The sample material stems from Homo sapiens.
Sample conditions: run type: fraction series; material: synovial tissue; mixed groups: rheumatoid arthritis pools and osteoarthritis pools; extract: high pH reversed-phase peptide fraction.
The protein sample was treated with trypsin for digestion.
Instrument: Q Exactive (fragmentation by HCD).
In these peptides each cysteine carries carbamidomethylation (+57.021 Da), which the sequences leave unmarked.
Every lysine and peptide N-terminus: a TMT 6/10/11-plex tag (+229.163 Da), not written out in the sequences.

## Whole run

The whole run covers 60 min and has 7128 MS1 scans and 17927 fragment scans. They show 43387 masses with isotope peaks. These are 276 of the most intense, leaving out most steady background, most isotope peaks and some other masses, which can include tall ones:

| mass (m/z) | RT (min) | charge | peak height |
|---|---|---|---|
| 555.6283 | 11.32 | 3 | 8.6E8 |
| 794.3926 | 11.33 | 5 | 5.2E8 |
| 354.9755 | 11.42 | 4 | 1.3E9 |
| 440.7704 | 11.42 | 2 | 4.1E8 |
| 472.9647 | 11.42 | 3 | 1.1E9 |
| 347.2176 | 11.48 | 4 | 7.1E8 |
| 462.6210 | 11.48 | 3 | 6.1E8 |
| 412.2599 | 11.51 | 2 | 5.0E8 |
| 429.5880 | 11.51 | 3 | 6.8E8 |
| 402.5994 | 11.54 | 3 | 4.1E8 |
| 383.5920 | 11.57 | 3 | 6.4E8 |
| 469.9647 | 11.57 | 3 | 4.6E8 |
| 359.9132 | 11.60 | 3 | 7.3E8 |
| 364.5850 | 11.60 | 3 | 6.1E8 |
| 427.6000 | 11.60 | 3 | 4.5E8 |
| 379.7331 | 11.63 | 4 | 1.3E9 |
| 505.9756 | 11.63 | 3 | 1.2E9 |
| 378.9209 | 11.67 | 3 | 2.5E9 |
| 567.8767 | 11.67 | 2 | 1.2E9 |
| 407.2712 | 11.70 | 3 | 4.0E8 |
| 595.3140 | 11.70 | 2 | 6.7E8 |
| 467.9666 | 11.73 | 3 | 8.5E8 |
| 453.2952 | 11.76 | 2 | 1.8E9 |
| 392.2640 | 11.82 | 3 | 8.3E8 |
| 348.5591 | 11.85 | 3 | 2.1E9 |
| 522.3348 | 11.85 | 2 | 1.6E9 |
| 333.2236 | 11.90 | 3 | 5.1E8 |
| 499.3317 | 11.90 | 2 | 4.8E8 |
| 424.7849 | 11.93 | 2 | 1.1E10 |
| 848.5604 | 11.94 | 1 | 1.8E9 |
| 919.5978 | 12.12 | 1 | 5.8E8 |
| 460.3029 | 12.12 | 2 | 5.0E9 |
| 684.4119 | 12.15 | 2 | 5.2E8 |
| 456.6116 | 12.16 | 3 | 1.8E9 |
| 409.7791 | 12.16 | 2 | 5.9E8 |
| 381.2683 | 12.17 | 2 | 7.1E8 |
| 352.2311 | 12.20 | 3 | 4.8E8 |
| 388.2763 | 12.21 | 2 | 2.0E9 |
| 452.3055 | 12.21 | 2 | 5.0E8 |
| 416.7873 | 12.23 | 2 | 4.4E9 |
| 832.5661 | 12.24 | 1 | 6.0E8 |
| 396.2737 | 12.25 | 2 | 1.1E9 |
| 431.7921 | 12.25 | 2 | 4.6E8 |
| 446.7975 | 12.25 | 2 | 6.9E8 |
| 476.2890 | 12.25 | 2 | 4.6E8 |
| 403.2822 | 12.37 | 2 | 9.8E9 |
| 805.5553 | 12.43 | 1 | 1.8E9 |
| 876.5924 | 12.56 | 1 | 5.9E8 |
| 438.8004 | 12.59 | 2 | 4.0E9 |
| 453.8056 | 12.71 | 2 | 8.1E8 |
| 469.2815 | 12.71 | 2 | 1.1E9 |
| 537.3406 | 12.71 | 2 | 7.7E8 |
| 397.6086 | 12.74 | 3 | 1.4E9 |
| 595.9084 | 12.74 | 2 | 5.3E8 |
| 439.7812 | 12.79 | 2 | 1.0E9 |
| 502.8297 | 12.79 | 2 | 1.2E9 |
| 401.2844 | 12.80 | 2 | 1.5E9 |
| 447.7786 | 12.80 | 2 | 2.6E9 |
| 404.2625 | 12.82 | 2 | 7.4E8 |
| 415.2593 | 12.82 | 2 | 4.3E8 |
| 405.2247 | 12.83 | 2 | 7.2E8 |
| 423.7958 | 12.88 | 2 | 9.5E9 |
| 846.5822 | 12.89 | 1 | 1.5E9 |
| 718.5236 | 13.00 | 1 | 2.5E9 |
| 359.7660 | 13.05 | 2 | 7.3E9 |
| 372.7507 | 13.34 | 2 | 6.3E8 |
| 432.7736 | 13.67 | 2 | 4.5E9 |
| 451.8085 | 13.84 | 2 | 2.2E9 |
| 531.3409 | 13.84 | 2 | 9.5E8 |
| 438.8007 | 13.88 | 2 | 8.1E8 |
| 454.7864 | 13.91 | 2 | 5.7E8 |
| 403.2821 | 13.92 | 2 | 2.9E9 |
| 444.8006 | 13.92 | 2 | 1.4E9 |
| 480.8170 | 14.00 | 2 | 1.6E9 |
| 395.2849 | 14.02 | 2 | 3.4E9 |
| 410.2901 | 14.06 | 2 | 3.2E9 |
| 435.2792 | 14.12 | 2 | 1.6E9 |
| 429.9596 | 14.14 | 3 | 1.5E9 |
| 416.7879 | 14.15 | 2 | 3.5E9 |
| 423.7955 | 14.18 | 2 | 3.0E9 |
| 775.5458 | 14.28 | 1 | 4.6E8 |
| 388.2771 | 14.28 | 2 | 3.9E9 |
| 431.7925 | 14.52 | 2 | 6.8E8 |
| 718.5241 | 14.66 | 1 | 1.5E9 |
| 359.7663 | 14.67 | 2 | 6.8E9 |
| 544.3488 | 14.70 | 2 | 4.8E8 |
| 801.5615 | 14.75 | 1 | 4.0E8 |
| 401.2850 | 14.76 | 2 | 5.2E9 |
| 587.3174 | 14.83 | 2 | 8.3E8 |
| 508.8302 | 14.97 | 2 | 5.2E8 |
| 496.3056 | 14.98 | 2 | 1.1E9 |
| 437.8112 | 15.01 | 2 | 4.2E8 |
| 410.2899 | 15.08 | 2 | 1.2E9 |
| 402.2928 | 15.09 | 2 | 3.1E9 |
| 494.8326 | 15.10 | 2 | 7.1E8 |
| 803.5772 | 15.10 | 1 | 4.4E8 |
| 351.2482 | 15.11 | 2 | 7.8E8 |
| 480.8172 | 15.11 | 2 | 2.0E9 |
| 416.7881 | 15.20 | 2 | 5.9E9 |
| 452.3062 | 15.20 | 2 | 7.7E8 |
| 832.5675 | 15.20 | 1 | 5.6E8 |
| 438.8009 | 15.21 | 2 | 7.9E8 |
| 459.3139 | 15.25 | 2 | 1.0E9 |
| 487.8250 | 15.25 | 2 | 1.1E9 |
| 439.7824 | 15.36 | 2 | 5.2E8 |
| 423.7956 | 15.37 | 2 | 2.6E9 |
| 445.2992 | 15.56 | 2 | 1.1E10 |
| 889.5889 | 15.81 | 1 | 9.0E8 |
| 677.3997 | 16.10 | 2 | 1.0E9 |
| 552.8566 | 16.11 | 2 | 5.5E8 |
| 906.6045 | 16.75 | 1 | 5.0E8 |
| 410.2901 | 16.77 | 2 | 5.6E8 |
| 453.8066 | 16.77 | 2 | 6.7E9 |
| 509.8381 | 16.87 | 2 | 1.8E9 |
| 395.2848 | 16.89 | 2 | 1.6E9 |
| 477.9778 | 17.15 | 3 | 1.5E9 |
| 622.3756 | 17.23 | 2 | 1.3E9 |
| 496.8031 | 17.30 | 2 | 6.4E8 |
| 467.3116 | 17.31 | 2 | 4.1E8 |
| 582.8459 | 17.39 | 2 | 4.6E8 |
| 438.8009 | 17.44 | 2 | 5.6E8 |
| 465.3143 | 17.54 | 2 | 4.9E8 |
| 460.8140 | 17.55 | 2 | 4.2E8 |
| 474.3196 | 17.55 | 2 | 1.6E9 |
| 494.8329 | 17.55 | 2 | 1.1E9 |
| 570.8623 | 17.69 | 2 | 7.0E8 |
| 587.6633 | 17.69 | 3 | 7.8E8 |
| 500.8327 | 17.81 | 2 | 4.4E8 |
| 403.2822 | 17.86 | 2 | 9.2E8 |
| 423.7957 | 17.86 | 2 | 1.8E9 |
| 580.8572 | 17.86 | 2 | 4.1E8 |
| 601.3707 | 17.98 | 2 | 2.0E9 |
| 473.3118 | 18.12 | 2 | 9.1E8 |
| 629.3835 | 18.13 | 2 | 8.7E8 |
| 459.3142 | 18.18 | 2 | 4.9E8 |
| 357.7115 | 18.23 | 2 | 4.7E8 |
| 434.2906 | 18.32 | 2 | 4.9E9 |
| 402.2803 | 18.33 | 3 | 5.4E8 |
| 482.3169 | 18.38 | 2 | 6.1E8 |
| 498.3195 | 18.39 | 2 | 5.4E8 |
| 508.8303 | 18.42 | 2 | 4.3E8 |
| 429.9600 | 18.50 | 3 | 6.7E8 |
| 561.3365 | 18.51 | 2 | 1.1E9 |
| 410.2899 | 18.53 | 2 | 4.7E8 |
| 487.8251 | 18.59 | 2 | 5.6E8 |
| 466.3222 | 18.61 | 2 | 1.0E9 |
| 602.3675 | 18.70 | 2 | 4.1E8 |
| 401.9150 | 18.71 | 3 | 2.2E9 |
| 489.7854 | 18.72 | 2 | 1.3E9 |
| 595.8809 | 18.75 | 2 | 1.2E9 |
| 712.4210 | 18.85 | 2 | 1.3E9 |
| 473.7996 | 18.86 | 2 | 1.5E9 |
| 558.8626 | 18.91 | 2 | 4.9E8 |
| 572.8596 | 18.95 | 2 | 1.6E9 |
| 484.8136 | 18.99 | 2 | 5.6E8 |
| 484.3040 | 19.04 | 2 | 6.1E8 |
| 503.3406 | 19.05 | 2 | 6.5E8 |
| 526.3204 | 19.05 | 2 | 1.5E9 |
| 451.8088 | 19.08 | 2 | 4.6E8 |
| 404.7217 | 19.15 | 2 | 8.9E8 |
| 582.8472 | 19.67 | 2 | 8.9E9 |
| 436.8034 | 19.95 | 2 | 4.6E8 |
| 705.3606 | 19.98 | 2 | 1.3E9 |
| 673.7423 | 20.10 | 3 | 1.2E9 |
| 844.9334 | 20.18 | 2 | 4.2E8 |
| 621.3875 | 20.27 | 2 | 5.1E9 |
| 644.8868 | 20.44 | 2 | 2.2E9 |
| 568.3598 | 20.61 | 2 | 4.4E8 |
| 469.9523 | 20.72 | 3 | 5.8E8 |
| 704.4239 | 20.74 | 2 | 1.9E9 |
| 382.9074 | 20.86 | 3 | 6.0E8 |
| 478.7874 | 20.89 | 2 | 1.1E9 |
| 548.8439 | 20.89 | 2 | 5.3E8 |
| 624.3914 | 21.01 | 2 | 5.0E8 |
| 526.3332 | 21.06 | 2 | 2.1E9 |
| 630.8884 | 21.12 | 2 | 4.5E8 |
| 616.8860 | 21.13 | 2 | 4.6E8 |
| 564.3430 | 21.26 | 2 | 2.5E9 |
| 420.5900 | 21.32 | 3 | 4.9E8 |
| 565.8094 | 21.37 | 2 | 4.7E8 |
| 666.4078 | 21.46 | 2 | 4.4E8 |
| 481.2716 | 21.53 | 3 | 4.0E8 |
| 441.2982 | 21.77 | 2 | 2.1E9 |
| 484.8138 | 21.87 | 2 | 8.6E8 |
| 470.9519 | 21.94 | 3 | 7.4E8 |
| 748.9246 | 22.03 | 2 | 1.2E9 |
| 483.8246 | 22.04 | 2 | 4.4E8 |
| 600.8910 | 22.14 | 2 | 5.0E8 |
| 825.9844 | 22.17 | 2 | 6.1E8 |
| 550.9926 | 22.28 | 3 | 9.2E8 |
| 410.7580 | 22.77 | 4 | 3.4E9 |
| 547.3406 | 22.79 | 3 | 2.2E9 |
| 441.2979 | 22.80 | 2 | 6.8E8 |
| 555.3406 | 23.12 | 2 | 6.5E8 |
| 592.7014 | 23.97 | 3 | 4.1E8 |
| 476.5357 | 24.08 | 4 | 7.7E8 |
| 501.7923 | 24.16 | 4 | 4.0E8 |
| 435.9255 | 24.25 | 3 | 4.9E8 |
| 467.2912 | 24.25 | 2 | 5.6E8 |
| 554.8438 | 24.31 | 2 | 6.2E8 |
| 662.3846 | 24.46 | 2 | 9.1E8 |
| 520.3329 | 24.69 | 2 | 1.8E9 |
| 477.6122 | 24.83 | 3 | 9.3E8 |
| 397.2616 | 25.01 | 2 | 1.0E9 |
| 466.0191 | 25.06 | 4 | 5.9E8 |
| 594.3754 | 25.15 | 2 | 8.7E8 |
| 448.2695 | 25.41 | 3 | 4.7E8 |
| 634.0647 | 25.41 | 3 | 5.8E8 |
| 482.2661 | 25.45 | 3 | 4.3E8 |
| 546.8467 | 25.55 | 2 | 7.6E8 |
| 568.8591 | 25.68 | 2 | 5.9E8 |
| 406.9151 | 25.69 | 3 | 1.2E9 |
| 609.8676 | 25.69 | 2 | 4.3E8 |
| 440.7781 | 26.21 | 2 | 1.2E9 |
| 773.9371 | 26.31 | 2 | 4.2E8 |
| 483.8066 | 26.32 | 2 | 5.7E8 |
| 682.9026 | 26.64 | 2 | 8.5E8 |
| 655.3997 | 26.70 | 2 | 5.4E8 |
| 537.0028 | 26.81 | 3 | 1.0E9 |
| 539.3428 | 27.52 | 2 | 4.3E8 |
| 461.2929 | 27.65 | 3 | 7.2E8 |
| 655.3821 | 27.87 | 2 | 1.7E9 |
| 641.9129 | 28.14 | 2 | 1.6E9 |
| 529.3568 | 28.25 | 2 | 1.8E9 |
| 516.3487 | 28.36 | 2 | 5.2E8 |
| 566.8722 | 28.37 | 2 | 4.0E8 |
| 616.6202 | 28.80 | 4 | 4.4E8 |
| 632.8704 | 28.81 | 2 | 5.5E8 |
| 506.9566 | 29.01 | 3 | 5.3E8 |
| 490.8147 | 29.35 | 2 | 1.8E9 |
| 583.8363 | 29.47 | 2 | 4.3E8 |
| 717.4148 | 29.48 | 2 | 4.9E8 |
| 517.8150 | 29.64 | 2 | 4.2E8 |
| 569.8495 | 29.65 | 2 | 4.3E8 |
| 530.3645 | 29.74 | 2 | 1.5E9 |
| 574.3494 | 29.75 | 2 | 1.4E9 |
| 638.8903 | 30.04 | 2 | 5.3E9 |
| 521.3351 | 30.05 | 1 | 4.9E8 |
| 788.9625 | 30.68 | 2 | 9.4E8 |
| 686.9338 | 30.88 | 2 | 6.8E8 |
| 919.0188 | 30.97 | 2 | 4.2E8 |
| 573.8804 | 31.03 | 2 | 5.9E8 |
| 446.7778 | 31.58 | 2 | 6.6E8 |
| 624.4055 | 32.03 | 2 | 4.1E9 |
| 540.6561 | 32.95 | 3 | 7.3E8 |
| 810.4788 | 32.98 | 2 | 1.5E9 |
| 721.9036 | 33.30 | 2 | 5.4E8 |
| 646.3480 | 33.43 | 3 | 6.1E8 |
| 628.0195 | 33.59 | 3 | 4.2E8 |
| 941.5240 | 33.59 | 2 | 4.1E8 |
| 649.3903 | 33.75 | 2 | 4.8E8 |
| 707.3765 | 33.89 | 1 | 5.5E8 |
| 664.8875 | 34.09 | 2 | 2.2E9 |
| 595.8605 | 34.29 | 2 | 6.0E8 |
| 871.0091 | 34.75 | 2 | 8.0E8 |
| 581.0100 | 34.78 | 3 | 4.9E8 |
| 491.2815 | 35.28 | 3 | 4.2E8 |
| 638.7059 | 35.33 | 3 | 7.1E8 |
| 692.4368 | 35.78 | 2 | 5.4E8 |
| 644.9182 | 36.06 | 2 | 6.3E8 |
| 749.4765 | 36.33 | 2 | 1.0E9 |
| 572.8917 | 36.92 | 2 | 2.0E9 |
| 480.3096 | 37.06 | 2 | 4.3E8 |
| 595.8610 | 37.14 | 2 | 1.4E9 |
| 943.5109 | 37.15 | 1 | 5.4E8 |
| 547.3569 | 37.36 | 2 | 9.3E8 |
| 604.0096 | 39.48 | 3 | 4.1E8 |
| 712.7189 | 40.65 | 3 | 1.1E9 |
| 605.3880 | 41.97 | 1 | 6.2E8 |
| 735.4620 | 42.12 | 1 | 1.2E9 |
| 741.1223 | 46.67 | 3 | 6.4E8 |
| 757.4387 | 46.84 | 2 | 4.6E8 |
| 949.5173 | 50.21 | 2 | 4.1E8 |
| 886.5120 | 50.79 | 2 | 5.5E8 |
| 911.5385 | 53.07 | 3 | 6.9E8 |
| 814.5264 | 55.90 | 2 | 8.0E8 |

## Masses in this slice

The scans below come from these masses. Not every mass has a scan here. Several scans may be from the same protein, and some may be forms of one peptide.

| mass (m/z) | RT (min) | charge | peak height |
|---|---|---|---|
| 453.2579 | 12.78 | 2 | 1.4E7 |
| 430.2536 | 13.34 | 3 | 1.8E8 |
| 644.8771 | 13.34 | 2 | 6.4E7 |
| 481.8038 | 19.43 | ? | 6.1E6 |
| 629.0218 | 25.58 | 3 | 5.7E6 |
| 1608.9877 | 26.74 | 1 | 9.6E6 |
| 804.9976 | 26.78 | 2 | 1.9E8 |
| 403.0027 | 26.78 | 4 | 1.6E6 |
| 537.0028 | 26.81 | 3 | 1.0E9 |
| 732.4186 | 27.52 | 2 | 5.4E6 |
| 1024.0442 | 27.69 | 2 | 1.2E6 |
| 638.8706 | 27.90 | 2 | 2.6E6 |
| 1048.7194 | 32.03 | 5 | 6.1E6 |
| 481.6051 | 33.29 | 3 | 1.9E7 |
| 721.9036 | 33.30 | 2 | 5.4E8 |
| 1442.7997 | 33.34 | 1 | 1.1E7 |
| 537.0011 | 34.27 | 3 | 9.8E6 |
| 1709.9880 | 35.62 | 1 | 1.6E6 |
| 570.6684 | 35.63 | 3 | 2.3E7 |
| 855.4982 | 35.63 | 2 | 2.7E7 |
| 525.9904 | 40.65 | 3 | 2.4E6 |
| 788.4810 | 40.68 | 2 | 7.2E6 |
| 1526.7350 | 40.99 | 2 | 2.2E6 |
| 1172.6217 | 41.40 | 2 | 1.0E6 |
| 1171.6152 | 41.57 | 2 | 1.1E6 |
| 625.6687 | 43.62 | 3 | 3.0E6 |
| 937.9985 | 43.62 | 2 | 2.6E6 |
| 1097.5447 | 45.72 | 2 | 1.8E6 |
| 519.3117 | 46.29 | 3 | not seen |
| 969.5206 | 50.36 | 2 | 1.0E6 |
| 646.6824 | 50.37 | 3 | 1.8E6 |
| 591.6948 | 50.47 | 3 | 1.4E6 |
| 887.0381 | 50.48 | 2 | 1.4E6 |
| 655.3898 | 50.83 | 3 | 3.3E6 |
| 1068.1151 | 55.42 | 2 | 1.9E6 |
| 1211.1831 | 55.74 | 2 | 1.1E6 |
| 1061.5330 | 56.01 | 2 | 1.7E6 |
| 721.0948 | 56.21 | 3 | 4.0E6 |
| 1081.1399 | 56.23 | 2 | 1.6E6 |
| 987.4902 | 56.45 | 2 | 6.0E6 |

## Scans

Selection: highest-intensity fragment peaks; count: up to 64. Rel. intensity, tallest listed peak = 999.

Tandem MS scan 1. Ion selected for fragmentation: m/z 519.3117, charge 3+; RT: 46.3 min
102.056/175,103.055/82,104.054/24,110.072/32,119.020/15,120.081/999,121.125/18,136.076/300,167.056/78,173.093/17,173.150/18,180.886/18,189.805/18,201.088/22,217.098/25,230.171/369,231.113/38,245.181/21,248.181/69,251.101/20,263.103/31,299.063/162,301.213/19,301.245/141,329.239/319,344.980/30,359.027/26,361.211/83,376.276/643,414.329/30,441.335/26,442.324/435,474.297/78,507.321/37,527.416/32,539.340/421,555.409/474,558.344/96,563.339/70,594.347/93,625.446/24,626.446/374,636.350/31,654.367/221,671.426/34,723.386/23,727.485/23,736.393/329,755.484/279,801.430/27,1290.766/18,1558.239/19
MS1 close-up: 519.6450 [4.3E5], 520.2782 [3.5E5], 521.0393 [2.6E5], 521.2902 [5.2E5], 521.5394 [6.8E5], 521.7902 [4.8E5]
Possible sequences:
1. VILAEFDYK (prob. 0.99)
From: Sulfide:quinone oxidoreductase, mitochondrial (SQOR, Q9Y6N5)
Annotation: 102.056 [imm(E)] | 120.081 [imm(F)] | 136.076 [imm(Y)] | 173.093 [int AE-CO] | 201.088 [int AE] | 230.171 [intact tag] | 263.103 [int FD] | 301.245 [a1] | 329.239 [b1] | 376.276 [y1] | 414.329 [a2] | 442.324 [b2] | 527.416 [a3] | 539.340 [y2] | 555.409 [b3] | 626.446 [b4] | 636.350 [y3-H2O] | 654.367 [y3] | 755.484 [b5] | 801.430 [y4]

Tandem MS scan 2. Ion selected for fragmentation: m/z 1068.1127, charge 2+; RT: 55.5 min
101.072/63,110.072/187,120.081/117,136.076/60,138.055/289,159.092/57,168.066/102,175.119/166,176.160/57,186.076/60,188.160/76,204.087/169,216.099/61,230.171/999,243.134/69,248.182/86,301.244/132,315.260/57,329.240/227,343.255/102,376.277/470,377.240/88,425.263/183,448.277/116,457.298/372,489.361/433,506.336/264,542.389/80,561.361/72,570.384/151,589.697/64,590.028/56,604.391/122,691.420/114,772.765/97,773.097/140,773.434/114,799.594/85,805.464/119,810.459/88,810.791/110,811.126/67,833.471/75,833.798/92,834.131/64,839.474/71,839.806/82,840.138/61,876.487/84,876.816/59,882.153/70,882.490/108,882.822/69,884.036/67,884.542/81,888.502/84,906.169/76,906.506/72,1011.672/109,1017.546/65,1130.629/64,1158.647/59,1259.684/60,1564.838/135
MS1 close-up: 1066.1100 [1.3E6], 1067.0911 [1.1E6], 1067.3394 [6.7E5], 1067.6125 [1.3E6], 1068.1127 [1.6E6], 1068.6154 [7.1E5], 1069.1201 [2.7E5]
Possible sequences:
1. VQLPTETLQELLDLHR selected as M+1 (prob. 0.70)
From: Guanylate-binding protein 1 (GBP1, P32455) (or a close relative), if the peptide is right
Annotation: 101.072 [imm(Q)] | 110.072 [imm(H)] | 175.119 [y1] | 230.171 [intact tag] | 301.244 [a1] | 329.240 [b1] | 425.263 [y3] | 457.298 [b2] | 542.389 [a3] | 570.384 [b3] | 1564.838 [y13]

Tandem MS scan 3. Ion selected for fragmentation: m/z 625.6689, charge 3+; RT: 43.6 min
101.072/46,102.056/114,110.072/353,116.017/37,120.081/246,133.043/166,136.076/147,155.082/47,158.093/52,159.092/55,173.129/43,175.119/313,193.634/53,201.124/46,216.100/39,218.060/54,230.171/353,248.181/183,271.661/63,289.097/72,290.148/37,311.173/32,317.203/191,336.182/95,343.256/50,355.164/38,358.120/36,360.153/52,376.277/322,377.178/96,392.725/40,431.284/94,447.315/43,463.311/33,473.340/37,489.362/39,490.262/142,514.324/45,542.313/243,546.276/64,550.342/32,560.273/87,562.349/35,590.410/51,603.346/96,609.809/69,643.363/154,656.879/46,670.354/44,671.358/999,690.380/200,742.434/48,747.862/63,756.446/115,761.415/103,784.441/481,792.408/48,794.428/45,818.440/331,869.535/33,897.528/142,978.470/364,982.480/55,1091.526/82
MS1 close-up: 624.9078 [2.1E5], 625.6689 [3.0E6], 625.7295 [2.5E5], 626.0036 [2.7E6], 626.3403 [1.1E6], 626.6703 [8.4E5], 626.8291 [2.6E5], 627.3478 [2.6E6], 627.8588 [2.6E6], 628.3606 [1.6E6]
Possible sequences:
1. SPQELLCGASLISDR (prob. 0.99)
From: Prothrombin (F2, P00734)
Annotation: 101.072 [imm(Q)] | 102.056 [imm(E)] | 133.043 [imm(C(cam))] | 158.093 [y1-NH3] | 173.129 [int SL-CO] | 175.119 [y1] | 201.124 [int SL] | 216.100 [int GAS] | 218.060 [int CG] | 230.171 [intact tag] | 289.097 [int CGA] | 290.148 [y2] | 317.203 [b1] | 355.164 [int PQE] | 360.153 [y3-NH3] | 377.178 [y3] | 490.262 [y4] | 514.324 [a3] | 542.313 [b3] | 546.276 [y10++] | 603.346 [y5] | 643.363 [a4] | 671.358 [b4] | 690.380 [y6] | 756.446 [a5] | 761.415 [y7] | 784.441 [b5] | 818.440 [y8] | 869.535 [a6] | 897.528 [b6] | 978.470 [y9]

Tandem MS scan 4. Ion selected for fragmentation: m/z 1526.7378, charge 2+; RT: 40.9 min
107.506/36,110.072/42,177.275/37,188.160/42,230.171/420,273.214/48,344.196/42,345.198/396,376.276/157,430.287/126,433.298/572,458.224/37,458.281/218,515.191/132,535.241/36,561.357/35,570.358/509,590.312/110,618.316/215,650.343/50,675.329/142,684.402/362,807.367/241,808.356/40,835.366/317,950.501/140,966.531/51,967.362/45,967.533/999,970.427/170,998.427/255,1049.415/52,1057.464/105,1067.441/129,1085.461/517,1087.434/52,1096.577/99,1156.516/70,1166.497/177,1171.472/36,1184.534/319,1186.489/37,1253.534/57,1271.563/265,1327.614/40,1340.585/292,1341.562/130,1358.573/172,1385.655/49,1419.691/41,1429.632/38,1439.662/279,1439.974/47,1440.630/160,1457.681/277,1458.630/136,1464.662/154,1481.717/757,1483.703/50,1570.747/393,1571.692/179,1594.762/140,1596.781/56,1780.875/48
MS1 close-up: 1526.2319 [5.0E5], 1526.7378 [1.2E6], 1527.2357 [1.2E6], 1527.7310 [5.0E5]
Possible sequences:
1. DLCGCYSVSSVLPGCAEPWNHGK selected as M+1 (prob. 0.99)
From: Immunoglobulin heavy constant alpha 1 (IGHA1, P01876)
Annotation: 110.072 [imm(H)] | 230.171 [intact tag] | 345.198 [b1] | 376.276 [y1] | 430.287 [a2] | 433.298 [y2] | 458.281 [b2] | 515.191 [int PGCAE] | 535.241 [int PWNH] | 570.358 [y3] | 590.312 [a3] | 618.316 [b3] | 675.329 [b4] | 684.402 [y4] | 807.367 [a5] | 835.366 [b5] | 950.501 [y6-NH3] | 967.533 [y6] | 998.427 [b6] | 1057.464 [a7] | 1085.461 [b7] | 1096.577 [y7] | 1184.534 [b8] | 1271.563 [b9] | 1340.585 [b10-H2O] | 1439.662 [b11-H2O] | 1481.717 [y11] | 1570.747 [b12]

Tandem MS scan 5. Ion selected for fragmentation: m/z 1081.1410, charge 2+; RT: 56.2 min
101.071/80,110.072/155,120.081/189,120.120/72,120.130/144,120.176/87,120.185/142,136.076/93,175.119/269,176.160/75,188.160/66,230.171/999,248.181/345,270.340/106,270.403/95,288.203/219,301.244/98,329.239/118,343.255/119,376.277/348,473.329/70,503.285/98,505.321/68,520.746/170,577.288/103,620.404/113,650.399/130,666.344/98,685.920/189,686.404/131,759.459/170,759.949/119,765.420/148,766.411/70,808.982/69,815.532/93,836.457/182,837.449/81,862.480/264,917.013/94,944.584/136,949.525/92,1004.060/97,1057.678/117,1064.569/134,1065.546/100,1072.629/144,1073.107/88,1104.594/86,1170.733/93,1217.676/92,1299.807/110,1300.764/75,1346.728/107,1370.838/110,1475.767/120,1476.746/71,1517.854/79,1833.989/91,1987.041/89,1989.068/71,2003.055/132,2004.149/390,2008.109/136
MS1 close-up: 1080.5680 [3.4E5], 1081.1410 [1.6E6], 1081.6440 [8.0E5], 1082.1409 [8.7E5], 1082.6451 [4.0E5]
Possible sequences:
1. VKEEIIEAFVQELR (prob. 0.99)
From: Vasodilator-stimulated phosphoprotein (VASP, P50552)
Annotation: 101.071 [imm(Q)] | 120.081 [imm(F)] | 175.119 [y1] | 230.171 [intact tag] | 288.203 [y2] | 301.244 [a1] | 329.239 [b1] | 650.399 [b7++] | 685.920 [b8++] | 759.459 [b9++] | 808.982 [b10++] | 815.532 [b3] | 862.480 [y7] | 917.013 [y13++] | 944.584 [b4] | 1057.678 [b5] | 1072.629 [precursor-NH3++] | 1104.594 [y9] | 1170.733 [b6] | 1217.676 [y10] | 1299.807 [b7] | 1346.728 [y11] | 1370.838 [b8] | 1475.767 [y12]

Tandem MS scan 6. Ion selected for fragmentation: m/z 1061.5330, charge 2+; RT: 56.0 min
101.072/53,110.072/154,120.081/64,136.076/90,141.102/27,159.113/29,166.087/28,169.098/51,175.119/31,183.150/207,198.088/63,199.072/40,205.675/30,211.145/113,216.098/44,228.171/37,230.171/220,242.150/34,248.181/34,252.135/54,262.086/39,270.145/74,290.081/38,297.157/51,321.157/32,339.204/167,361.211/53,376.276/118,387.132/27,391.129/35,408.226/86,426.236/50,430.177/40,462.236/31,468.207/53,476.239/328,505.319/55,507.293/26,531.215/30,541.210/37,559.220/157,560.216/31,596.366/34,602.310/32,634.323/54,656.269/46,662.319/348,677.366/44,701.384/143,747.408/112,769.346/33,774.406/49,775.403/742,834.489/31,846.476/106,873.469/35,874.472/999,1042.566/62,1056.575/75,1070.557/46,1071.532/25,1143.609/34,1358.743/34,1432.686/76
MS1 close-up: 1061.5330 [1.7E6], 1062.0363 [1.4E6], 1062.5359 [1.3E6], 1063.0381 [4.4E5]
Possible sequences:
1. MDWLVPATCEPIQSVF (prob. 0.99)
From: Vitronectin (VTN, P04004)
Annotation: 101.072 [imm(Q)] | 120.081 [imm(F)] | 141.102 [int PA-CO] | 166.087 [y1] | 169.098 [int PA] | 183.150 [int PI-CO] | 198.088 [int QS-H2O] | 211.145 [int PI] | 216.098 [int QS] | 230.171 [intact tag] | 242.150 [int IQ] | 252.135 [int PAT-H2O] | 262.086 [int TC] | 270.145 [int PAT] | 290.081 [int CE] | 339.204 [int PIQ] | 361.211 [b1] | 387.132 [int CEP] | 391.129 [int TCE] | 426.236 [int PIQS] | 430.177 [int PATC] | 462.236 [y4-H2O] | 476.239 [b2] | 559.220 [int PATCE] | 634.323 [a3] | 656.269 [int PATCEP] | 662.319 [b3] | 747.408 [a4] | 775.403 [b4] | 846.476 [a5] | 874.472 [b5] | 1042.566 [b7] | 1143.609 [b8] | 1432.686 [b10]

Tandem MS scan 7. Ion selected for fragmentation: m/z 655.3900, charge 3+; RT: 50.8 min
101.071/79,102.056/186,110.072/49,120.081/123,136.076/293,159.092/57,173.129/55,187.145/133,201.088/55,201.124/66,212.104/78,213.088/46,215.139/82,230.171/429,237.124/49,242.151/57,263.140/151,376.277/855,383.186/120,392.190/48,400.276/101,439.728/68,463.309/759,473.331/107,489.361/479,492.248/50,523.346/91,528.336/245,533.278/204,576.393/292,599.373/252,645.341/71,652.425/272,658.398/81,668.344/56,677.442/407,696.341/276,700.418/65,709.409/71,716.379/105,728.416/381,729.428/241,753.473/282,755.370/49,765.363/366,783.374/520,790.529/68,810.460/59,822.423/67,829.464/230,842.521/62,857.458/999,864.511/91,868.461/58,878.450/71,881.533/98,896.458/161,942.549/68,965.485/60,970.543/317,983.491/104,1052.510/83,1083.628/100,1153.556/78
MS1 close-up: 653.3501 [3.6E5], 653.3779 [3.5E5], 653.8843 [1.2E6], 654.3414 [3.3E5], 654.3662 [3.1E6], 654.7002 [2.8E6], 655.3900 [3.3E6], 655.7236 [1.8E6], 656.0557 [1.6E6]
Possible sequences:
1. GIQAEEILQTYLK (prob. 0.99)
From: Guanylate-binding protein 1 (GBP1, P32455) (or a close relative)
Annotation: 101.071 [imm(Q)] | 102.056 [imm(E)] | 136.076 [imm(Y)] | 201.088 [int AE] | 230.171 [intact tag] | 242.151 [int IQ] | 376.277 [y1] | 400.276 [b2] | 489.361 [y2] | 528.336 [b3] | 599.373 [b4] | 652.425 [y3] | 700.418 [a5] | 728.416 [b5] | 753.473 [y4] | 829.464 [a6] | 857.458 [b6] | 864.511 [y5-NH3] | 881.533 [y5] | 942.549 [a7] | 970.543 [b7] | 1083.628 [b8]
Likely also present: DSTYSLSSTLTLSK, charge 3, m/z 654.37; its peaks: 463.309 [y2] | 533.278 [b3] | 576.393 [y3] | 677.442 [y4] | 696.341 [b4] | 783.374 [b5] | 790.529 [y5] | 896.458 [b6] | 983.491 [b7]

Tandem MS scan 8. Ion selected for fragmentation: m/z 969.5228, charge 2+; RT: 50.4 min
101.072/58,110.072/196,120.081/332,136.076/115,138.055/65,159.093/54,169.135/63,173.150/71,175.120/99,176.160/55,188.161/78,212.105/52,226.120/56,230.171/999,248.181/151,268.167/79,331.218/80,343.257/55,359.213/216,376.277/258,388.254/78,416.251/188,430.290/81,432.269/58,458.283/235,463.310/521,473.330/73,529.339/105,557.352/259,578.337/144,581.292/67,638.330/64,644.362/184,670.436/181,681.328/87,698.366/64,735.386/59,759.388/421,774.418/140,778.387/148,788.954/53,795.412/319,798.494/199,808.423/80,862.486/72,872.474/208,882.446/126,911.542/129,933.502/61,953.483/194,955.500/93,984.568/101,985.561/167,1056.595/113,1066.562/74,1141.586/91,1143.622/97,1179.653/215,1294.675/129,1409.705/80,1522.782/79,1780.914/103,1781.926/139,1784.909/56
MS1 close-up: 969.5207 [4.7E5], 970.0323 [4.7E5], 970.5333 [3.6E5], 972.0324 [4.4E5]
Possible sequences:
1. WLDDLLASPPPSGGGAR (prob. 0.99)
From: 182 kDa tankyrase-1-binding protein (TNKS1BP1, Q9C0C2)
Annotation: 159.093 [imm(W)] | 175.120 [y1] | 230.171 [intact tag] | 388.254 [a1] | 416.251 [b1] | 529.339 [b2] | 644.362 [b3] | 681.328 [y8-NH3] | 698.366 [y8] | 759.388 [b4] | 778.387 [y9-NH3] | 795.412 [y9] | 872.474 [b5] | 882.446 [y10] | 953.483 [y11] | 985.561 [b6] | 1056.595 [b7] | 1066.562 [y12] | 1143.622 [b8] | 1179.653 [y13] | 1294.675 [y14] | 1409.705 [y15] | 1522.782 [y16]

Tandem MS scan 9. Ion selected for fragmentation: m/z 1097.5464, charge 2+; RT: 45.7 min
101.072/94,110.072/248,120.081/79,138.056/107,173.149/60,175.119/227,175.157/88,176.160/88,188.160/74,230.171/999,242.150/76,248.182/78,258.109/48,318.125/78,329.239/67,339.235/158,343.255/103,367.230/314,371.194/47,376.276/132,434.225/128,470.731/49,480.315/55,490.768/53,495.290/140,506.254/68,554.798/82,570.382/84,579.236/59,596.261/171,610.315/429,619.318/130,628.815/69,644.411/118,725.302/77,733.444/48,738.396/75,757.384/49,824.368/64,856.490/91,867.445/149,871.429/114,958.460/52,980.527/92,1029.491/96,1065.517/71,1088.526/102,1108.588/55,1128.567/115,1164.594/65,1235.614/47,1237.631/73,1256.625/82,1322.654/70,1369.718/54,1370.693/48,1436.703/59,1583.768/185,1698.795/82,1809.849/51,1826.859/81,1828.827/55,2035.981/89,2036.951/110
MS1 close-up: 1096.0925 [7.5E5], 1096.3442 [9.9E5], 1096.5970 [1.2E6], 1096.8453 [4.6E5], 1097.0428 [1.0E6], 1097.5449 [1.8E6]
Possible sequences:
1. HQDFNSAVQLVENFCR selected as M+1 (prob. 0.99)
From: Prothrombin (F2, P00734)
Annotation: 101.072 [imm(Q)] | 110.072 [imm(H)] | 120.081 [imm(F)] | 175.119 [y1] | 230.171 [intact tag] | 242.150 [int QL] | 318.125 [y2-NH3] | 339.235 [a1] | 367.230 [b1] | 495.290 [b2] | 579.236 [y4-NH3] | 596.261 [y4] | 610.315 [b3] | 628.815 [b9++] | 725.302 [y5] | 757.384 [b4] | 824.368 [y6] | 871.429 [b5] | 958.460 [b6] | 1029.491 [b7] | 1065.517 [y8] | 1088.526 [precursor-NH3++] | 1128.567 [b8] | 1164.594 [y9] | 1235.614 [y10] | 1256.625 [b9] | 1322.654 [y11] | 1369.718 [b10] | 1436.703 [y12] | 1583.768 [y13] | 1698.795 [y14] | 1826.859 [y15]

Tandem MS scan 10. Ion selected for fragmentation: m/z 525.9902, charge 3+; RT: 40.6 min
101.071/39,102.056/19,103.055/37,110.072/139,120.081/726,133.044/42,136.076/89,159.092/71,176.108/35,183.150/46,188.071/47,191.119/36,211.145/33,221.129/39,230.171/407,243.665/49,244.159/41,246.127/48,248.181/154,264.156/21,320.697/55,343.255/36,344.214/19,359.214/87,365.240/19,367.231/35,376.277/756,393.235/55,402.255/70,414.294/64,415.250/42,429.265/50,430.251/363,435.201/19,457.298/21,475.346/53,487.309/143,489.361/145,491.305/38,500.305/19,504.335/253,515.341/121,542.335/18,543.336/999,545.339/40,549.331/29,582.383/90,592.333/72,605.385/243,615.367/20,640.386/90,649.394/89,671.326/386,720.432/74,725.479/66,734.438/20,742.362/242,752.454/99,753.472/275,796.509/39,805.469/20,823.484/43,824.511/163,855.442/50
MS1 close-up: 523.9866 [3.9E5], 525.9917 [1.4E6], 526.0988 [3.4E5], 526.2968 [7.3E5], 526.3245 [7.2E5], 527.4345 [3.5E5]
Possible sequences:
1. EALPLAFTQK (prob. 0.99)
From: Immunoglobulin heavy constant alpha 1 (IGHA1, P01876) (or a close relative)
Annotation: 101.071 [imm(Q)] | 102.056 [imm(E)] | 120.081 [imm(F)] | 183.150 [int LP-CO] | 211.145 [int LP] | 230.171 [intact tag] | 244.159 [y2-NH3++] | 359.214 [b1] | 376.277 [y1] | 402.255 [a2] | 430.251 [b2] | 487.309 [y2-NH3] | 504.335 [y2] | 515.341 [a3] | 543.336 [b3] | 605.385 [y3] | 640.386 [b4] | 725.479 [a5] | 734.438 [y4-H2O] | 752.454 [y4] | 753.472 [b5] | 796.509 [a6] | 823.484 [y5] | 824.511 [b6]

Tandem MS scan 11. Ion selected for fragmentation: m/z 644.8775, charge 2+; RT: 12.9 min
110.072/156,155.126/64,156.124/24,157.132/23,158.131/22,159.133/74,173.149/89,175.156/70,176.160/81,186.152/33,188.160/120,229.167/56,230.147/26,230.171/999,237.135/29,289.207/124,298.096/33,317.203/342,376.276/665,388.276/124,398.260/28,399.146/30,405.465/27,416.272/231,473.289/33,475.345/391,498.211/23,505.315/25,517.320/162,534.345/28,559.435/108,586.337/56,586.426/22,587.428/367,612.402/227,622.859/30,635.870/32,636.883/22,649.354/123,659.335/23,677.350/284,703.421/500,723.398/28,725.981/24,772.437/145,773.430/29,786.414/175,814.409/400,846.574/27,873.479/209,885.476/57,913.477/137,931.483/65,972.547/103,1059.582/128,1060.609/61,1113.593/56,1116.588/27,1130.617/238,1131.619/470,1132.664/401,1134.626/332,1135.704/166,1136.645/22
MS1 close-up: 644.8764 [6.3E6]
Possible sequences:
1. SVTCHVK (prob. 0.99)
From: Immunoglobulin heavy constant alpha 1 (IGHA1, P01876) (or a close relative)
Annotation: 110.072 [imm(H)] | 230.171 [intact tag] | 237.135 [int HV] | 289.207 [a1] | 298.096 [int CH] | 317.203 [b1] | 376.276 [y1] | 388.276 [a2] | 398.260 [b2-H2O] | 399.146 [int TCH] | 416.272 [b2] | 475.345 [y2] | 498.211 [int VTCH] | 517.320 [b3] | 612.402 [y3] | 635.870 [precursor-H2O++] | 649.354 [a4] | 659.335 [b4-H2O] | 677.350 [b4] | 772.437 [y4] | 786.414 [a5] | 814.409 [b5] | 873.479 [y5] | 913.477 [b6] | 972.547 [y6]

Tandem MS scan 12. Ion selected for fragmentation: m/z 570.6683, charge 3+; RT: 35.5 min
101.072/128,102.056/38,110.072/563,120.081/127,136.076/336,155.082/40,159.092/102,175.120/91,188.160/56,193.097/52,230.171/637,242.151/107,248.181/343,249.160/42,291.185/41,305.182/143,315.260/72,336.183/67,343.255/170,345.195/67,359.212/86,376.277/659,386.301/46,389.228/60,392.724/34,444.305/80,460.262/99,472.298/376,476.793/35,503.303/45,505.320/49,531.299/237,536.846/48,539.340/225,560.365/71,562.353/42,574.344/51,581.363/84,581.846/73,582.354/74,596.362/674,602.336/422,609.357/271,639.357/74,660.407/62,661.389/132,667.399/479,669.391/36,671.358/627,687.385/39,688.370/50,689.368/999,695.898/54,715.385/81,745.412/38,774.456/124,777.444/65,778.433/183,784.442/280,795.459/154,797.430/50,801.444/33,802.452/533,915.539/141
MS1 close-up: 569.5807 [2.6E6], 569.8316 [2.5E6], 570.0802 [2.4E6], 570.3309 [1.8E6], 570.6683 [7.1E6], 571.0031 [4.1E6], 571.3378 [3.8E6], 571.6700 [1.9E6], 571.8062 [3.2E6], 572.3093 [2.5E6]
Possible sequences:
1. ETAASLLQAGYK (prob. 0.99)
From: Prothrombin (F2, P00734)
Annotation: 101.072 [imm(Q)] | 102.056 [imm(E)] | 136.076 [imm(Y)] | 230.171 [intact tag] | 242.151 [int LQ] | 359.212 [b1] | 376.277 [y1] | 460.262 [b2] | 503.303 [a3] | 531.299 [b3] | 539.340 [y2] | 574.344 [a4] | 596.362 [y3] | 602.336 [b4] | 667.399 [y4] | 671.358 [b5-H2O] | 689.368 [b5] | 774.456 [a6] | 778.433 [y5-NH3] | 784.442 [b6-H2O] | 795.459 [y5] | 802.452 [b6] | 915.539 [b7]

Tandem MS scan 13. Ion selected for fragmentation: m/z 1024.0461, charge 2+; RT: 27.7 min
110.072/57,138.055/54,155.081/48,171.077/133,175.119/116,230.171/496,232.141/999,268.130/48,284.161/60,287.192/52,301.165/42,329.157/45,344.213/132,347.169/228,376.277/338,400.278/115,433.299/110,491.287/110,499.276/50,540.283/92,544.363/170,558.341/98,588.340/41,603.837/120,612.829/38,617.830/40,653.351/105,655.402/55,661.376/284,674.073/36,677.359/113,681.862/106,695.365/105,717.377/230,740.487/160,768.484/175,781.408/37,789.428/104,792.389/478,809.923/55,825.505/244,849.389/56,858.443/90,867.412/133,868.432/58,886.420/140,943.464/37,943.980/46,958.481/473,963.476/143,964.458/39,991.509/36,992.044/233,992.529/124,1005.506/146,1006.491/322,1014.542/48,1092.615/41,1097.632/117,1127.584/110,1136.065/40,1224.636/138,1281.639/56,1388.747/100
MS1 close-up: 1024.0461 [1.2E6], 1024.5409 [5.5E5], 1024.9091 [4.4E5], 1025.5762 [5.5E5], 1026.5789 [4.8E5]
Possible sequences: unidentified

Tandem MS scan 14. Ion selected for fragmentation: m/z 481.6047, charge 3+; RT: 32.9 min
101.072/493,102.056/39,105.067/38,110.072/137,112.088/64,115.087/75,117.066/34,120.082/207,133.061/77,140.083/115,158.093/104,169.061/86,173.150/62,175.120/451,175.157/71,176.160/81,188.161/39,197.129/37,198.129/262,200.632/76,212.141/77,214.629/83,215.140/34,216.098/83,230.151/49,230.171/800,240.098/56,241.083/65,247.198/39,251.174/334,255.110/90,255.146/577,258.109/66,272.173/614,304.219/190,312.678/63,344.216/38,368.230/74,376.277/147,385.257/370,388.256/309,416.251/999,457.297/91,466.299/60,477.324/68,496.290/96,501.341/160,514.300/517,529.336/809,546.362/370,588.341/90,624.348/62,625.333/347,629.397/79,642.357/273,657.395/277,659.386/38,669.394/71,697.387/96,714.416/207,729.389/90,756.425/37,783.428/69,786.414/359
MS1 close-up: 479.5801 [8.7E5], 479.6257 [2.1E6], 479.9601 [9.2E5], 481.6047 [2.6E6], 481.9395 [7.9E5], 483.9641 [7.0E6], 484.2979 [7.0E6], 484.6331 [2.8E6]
Possible sequences:
1. WLQGSQELPR (prob. 0.99)
From: Immunoglobulin heavy constant alpha 1 (IGHA1, P01876) (or a close relative)
Annotation: 101.072 [imm(Q)] | 102.056 [imm(E)] | 112.088 [imm(R-NH3)] | 158.093 [y1-NH3] | 175.120 [y1] | 216.098 [int SQ] | 230.171 [intact tag] | 240.098 [int QE-H2O] | 255.146 [y2-NH3] | 258.109 [int QE] | 272.173 [y2] | 312.678 [y5-H2O++] | 368.230 [y3-NH3] | 385.257 [y3] | 388.256 [a1] | 416.251 [b1] | 496.290 [y4-H2O] | 501.341 [a2] | 514.300 [y4] | 529.336 [b2] | 624.348 [y5-H2O] | 625.333 [y5-NH3] | 629.397 [a3] | 642.357 [y5] | 657.395 [b3] | 697.387 [b4-NH3] | 714.416 [b4] | 729.389 [y6] | 786.414 [y7]

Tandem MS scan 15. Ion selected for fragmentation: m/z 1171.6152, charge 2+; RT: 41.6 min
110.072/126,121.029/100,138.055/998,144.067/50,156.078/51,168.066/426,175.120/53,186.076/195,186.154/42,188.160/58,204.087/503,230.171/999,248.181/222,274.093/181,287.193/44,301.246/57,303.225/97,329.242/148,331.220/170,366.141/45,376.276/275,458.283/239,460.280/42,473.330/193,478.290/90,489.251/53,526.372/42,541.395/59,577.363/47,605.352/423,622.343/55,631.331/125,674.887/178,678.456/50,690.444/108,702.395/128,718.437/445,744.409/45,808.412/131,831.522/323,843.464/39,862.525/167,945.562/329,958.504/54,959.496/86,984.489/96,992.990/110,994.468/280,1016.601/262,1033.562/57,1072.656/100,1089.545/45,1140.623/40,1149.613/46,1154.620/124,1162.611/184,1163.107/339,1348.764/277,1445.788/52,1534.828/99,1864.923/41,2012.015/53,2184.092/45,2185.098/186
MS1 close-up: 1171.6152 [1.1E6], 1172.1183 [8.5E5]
Possible sequences:
1. TFGSGEADCGLRPLFEK (prob. 0.90)
From: Prothrombin (F2, P00734)
Annotation: 230.171 [intact tag] | 303.225 [a1] | 331.220 [b1] | 376.276 [y1] | 460.280 [b2-H2O] | 478.290 [b2] | 622.343 [b4] | 674.887 [y9++] | 808.412 [b6] | 862.525 [y5] | 994.468 [b8] | 1162.611 [precursor-H2O++] | 1163.107 [precursor-NH3++] | 1348.764 [y9] | 1445.788 [y10-H2O] | 1534.828 [y11] | 1864.923 [y15] | 2012.015 [y16]

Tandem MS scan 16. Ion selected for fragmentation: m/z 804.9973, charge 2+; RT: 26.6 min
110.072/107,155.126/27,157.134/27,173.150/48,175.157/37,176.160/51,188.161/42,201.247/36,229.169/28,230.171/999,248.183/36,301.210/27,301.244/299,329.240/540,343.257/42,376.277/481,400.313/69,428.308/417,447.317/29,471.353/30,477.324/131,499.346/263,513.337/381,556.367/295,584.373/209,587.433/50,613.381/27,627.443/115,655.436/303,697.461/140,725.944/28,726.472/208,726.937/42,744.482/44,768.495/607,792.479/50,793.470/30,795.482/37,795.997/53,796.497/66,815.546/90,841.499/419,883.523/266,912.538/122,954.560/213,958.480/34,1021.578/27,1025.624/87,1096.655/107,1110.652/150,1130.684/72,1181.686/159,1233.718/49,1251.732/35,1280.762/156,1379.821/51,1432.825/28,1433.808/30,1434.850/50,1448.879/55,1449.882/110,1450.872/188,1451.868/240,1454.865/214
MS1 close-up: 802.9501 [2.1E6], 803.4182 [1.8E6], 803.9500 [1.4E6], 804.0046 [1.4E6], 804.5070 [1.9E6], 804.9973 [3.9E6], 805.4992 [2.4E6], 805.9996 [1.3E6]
Possible sequences:
1. ALGSLPSGLAHK (prob. 0.98)
From: Zinc finger protein 648 (ZNF648, Q5T619)
Annotation: 110.072 [imm(H)] | 230.171 [intact tag] | 301.210 [b1] | 376.277 [y1] | 513.337 [y2] | 584.373 [y3] | 697.461 [y4] | 795.997 [precursor-H2O++] | 796.497 [precursor-H2O++ isotope] | 912.538 [b8] | 1025.624 [b9] | 1096.655 [b10] | 1233.718 [b11]

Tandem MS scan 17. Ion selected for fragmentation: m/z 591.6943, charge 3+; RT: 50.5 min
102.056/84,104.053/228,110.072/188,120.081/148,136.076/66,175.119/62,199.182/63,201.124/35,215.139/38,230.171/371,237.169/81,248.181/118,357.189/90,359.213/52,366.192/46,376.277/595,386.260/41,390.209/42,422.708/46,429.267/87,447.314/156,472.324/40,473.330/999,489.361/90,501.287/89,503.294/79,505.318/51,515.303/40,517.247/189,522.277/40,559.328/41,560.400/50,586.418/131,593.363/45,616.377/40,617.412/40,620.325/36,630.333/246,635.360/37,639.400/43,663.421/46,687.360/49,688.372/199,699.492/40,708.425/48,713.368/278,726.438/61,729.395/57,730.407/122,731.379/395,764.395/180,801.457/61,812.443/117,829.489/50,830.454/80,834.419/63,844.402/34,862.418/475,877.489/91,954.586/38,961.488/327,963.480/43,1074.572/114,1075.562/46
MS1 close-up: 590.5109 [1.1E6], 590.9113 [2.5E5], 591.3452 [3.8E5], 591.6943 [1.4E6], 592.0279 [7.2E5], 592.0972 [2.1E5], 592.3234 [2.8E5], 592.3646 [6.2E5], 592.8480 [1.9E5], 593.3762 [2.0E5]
Possible sequences:
1. GDDITMVLILPK (prob. 0.99)
From: Antithrombin-III (SERPINC1, P01008)
Annotation: 104.053 [imm(M)] | 215.139 [int IT] | 230.171 [intact tag] | 237.169 [y2++] | 376.277 [y1] | 473.330 [y2] | 517.247 [b3] | 586.418 [y3] | 630.333 [b4] | 699.492 [y4] | 713.368 [b5-H2O] | 731.379 [b5] | 834.419 [a6] | 844.402 [b6-H2O] | 862.418 [b6] | 961.488 [b7] | 1074.572 [b8]

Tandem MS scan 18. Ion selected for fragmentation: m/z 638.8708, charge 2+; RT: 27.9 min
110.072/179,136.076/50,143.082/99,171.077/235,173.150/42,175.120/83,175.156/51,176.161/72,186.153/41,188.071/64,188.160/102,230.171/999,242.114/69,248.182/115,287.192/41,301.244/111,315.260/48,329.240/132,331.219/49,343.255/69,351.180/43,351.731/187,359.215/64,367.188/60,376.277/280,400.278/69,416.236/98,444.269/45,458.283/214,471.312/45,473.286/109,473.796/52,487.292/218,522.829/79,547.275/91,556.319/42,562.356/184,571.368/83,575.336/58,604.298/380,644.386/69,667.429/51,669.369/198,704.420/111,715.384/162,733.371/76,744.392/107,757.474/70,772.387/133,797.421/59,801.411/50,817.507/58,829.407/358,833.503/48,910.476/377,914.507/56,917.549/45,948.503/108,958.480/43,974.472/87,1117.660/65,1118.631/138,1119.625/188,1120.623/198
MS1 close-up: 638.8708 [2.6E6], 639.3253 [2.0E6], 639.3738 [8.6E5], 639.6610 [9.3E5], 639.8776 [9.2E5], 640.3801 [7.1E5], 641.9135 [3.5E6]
Possible sequences:
1. VAAEDWK (prob. 0.90)
From: Immunoglobulin heavy constant alpha 1 (IGHA1, P01876) (or a close relative)
Annotation: 230.171 [intact tag] | 301.244 [a1] | 329.240 [b1] | 376.277 [y1] | 400.278 [b2] | 471.312 [b3] | 562.356 [y2] | 715.384 [b5] | 948.503 [y6]

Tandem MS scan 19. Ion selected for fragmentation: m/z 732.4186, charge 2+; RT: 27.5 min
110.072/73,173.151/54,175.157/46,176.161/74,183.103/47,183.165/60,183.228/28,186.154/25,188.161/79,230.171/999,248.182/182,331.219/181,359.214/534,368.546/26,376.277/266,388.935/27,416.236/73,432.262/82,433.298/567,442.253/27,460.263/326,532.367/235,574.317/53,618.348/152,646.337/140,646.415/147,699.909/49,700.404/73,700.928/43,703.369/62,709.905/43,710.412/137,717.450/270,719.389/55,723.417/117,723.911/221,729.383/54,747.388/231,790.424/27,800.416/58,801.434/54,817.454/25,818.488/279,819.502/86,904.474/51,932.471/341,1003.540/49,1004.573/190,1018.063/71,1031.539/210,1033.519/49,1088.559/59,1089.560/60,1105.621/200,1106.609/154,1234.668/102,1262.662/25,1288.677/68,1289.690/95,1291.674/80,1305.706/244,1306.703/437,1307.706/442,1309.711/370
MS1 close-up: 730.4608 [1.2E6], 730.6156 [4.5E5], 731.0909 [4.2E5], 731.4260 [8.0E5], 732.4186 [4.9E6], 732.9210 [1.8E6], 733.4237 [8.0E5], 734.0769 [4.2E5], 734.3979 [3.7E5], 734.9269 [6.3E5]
Possible sequences:
1. ETWTANVGK (prob. 0.99)
From: Prothrombin (F2, P00734)
Annotation: 230.171 [intact tag] | 331.219 [a1] | 359.214 [b1] | 376.277 [y1] | 432.262 [a2] | 433.298 [y2] | 442.253 [b2-H2O] | 460.263 [b2] | 532.367 [y3] | 618.348 [a3] | 646.337 [b3] | 646.415 [y4] | 717.450 [y5] | 719.389 [a4] | 723.417 [precursor-H2O++] | 723.911 [precursor-NH3++] | 729.383 [b4-H2O] | 747.388 [b4] | 800.416 [b5-H2O] | 818.488 [y6] | 904.474 [a6] | 932.471 [b6] | 1003.540 [a7] | 1004.573 [y7] | 1031.539 [b7] | 1088.559 [b8] | 1089.560 [b8 isotope] | 1105.621 [y8]

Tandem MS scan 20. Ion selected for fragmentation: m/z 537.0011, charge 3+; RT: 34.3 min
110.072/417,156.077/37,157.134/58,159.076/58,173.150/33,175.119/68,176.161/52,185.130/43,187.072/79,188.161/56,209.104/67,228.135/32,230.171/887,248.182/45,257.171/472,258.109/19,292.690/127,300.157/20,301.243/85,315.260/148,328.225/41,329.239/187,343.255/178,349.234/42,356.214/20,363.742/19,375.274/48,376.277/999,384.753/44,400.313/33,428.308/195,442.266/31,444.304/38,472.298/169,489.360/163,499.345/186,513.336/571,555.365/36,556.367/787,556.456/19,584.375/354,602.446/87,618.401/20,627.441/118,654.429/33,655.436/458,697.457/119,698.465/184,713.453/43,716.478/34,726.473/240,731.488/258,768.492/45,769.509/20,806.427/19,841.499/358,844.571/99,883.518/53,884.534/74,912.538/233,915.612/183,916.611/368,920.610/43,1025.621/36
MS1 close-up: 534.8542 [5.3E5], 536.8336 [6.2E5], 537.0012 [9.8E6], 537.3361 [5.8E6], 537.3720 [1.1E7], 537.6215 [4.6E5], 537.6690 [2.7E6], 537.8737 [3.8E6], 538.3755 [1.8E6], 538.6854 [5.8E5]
Same neutral mass as scan 16, in a different charge state, but 8 min later. Recurring here: scan 16's b8, b9, y1, y2, y3 and y4.
Possible sequences:
1. ALGSLPSGLAHK (prob. 0.85)
From: Zinc finger protein 648 (ZNF648, Q5T619)
Annotation: 110.072 [imm(H)] | 230.171 [intact tag] | 257.171 [y2++] | 292.690 [y3++] | 349.234 [y4++] | 376.277 [y1] | 513.336 [y2] | 584.375 [y3] | 697.457 [y4] | 912.538 [b8] | 1025.621 [b9]

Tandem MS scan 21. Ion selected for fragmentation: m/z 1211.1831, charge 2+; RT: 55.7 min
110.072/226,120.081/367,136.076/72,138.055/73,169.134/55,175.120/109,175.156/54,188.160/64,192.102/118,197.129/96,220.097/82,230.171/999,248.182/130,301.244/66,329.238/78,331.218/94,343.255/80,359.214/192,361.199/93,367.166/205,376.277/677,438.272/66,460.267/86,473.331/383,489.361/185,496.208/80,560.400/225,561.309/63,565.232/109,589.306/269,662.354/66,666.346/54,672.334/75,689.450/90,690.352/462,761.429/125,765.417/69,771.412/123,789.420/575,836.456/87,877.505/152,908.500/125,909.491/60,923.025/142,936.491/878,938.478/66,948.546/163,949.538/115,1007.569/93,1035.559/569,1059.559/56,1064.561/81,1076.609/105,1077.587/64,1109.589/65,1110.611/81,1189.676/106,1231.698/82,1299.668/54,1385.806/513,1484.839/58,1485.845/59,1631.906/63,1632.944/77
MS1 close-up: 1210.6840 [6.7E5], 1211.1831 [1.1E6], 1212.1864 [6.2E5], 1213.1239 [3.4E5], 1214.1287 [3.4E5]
Possible sequences:
1. ETETVFVPVIQAGMEALK selected as M+1 (prob. 0.99)
From: Protein transport protein Sec24C (SEC24C, P53992)
Annotation: 120.081 [imm(F)] | 169.134 [int VP-CO] | 197.129 [int VP] | 230.171 [intact tag] | 331.218 [a1] | 359.214 [b1] | 376.277 [y1] | 438.272 [int PVIQ] | 460.267 [b2] | 489.361 [y2] | 560.400 [y3] | 561.309 [a3] | 589.306 [b3] | 662.354 [a4] | 690.352 [b4] | 761.429 [a5] | 771.412 [b5-H2O] | 789.420 [b5] | 877.505 [y6] | 908.500 [a6] | 936.491 [b6] | 948.546 [y7] | 1007.569 [a7] | 1035.559 [b7] | 1076.609 [y8] | 1189.676 [y9] | 1385.806 [y11]

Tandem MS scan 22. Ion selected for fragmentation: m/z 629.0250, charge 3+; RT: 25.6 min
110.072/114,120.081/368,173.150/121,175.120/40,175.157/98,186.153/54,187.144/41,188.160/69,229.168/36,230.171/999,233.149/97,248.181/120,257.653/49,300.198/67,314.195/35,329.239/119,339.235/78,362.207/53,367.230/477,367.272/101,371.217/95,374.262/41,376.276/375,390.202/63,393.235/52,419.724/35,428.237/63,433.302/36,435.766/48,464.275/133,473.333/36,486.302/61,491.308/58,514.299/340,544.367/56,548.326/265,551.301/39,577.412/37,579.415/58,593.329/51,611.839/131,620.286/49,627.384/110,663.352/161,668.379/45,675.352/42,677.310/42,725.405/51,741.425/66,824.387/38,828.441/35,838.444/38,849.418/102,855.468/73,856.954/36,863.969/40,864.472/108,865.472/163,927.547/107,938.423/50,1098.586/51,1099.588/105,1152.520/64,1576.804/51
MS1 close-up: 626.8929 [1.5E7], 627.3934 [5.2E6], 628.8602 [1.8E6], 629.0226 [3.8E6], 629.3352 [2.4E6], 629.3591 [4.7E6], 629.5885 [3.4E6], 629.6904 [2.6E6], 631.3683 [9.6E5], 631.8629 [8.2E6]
Possible sequences:
1. CTEGFNVDKK (prob. 0.99)
From: Vitronectin (VTN, P04004)
Annotation: 120.081 [imm(F)] | 230.171 [intact tag] | 362.207 [a1] | 367.272 [y2++] | 376.276 [y1] | 390.202 [b1] | 620.286 [b3] | 677.310 [b4] | 824.387 [b5] | 938.423 [b6] | 1152.520 [b8]

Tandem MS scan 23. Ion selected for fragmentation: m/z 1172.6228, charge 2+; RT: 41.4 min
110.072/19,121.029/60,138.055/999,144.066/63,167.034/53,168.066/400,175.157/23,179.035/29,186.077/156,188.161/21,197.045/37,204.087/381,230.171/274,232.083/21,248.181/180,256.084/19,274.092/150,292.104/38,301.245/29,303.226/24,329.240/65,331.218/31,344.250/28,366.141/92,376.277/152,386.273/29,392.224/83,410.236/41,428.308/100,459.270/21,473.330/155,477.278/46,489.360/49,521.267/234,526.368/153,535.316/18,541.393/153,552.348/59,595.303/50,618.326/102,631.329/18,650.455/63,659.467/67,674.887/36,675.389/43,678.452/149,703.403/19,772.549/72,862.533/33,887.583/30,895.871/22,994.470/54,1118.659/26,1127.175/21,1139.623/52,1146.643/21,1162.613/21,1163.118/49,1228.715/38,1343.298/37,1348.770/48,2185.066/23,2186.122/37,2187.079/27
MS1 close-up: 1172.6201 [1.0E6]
Possible sequences:
1. TFGSGEADCGLRPLFEK selected as M+2 (prob. 0.60)
From: Prothrombin (F2, P00734), if the peptide is right
Annotation: 230.171 [intact tag] | 303.226 [a1] | 331.218 [b1] | 376.277 [y1] | 535.316 [b3] | 674.887 [y9++] | 675.389 [y9++ isotope] | 862.533 [y5] | 994.470 [b8] | 1162.613 [precursor-H2O++] | 1163.118 [precursor-NH3++] | 1348.770 [y9]

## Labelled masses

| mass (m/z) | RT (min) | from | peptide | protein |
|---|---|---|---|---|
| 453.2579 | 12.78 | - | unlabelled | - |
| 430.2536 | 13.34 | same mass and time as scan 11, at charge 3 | SVTCHVK | IGHA1 (or a close relative) |
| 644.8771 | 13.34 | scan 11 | SVTCHVK | IGHA1 (or a close relative) |
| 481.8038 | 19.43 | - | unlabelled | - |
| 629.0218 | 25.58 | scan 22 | CTEGFNVDKK | VTN |
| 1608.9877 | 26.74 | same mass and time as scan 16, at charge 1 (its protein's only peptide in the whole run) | ALGSLPSGLAHK | ZNF648 (rests on one peptide) |
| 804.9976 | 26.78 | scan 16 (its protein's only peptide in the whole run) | ALGSLPSGLAHK | ZNF648 (rests on one peptide) |
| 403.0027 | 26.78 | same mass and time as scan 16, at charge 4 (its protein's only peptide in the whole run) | ALGSLPSGLAHK | ZNF648 (rests on one peptide) |
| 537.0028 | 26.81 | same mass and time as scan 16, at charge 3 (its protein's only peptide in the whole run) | ALGSLPSGLAHK | ZNF648 (rests on one peptide) |
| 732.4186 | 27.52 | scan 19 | ETWTANVGK | F2 |
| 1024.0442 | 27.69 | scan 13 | unlabelled | - |
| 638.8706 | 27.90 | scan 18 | VAAEDWK | IGHA1 (or a close relative) |
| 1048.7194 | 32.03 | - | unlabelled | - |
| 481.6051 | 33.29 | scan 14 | WLQGSQELPR | IGHA1 (or a close relative) |
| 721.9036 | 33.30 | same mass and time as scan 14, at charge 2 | WLQGSQELPR | IGHA1 (or a close relative) |
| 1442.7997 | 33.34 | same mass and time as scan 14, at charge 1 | WLQGSQELPR | IGHA1 (or a close relative) |
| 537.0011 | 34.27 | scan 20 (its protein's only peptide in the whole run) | ALGSLPSGLAHK | ZNF648 (rests on one peptide) |
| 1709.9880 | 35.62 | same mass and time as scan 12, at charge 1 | ETAASLLQAGYK | F2 |
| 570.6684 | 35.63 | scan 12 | ETAASLLQAGYK | F2 |
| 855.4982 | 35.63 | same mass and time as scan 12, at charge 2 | ETAASLLQAGYK | F2 |
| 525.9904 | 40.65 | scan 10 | EALPLAFTQK | IGHA1 (or a close relative) |
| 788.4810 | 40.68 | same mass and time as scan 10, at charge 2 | EALPLAFTQK | IGHA1 (or a close relative) |
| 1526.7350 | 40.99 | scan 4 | DLCGCYSVSSVLPGCAEPWNHGK selected as M+1 | IGHA1 |
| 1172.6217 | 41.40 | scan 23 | TFGSGEADCGLRPLFEK selected as M+2 (uncertain) | F2, if the peptide is right |
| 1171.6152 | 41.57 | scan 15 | TFGSGEADCGLRPLFEK | F2 |
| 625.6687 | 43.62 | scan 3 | SPQELLCGASLISDR | F2 |
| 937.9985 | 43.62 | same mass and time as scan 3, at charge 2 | SPQELLCGASLISDR | F2 |
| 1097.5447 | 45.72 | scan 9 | HQDFNSAVQLVENFCR selected as M+1 | F2 |
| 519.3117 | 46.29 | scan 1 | VILAEFDYK | SQOR |
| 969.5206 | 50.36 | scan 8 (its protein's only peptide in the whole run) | WLDDLLASPPPSGGGAR | TNKS1BP1 (rests on one peptide) |
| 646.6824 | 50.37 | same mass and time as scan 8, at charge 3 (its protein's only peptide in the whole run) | WLDDLLASPPPSGGGAR | TNKS1BP1 (rests on one peptide) |
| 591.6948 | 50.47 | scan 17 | GDDITMVLILPK | SERPINC1 |
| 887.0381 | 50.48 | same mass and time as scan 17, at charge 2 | GDDITMVLILPK | SERPINC1 |
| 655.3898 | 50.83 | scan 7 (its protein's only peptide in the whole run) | GIQAEEILQTYLK | GBP1 (or a close relative) (rests on one peptide) |
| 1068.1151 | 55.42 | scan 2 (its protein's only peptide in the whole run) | VQLPTETLQELLDLHR selected as M+1 (uncertain) | GBP1 (or a close relative), if the peptide is right (rests on one peptide) |
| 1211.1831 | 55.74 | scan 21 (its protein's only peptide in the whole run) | ETETVFVPVIQAGMEALK selected as M+1 | SEC24C (rests on one peptide) |
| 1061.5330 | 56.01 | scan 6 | MDWLVPATCEPIQSVF | VTN |
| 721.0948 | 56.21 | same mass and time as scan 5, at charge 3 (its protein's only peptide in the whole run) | VKEEIIEAFVQELR | VASP (rests on one peptide) |
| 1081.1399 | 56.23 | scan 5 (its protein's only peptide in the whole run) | VKEEIIEAFVQELR | VASP (rests on one peptide) |
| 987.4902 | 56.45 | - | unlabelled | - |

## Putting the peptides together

- Scans 3, 9, 12, 15 and 19: 5 peptides of Prothrombin (F2, P00734). These scans cover residues 248-263, 328-344, 385-399, 487-498 and 509-517 of its 622 residues. Scan 23 may belong here too.
- Scans 4, 10, 11, 14 and 18: 5 peptides of Immunoglobulin heavy constant alpha 1 (IGHA1, P01876). These scans cover residues 82-88, 178-200, 264-273, 300-306 and 318-327 of its 398 residues. 4 of the peptides could also come from a close relative.
- Scans 6 and 22: 2 peptides of Vitronectin (VTN, P04004). These scans cover residues 28-37 and 422-437 of its 478 residues.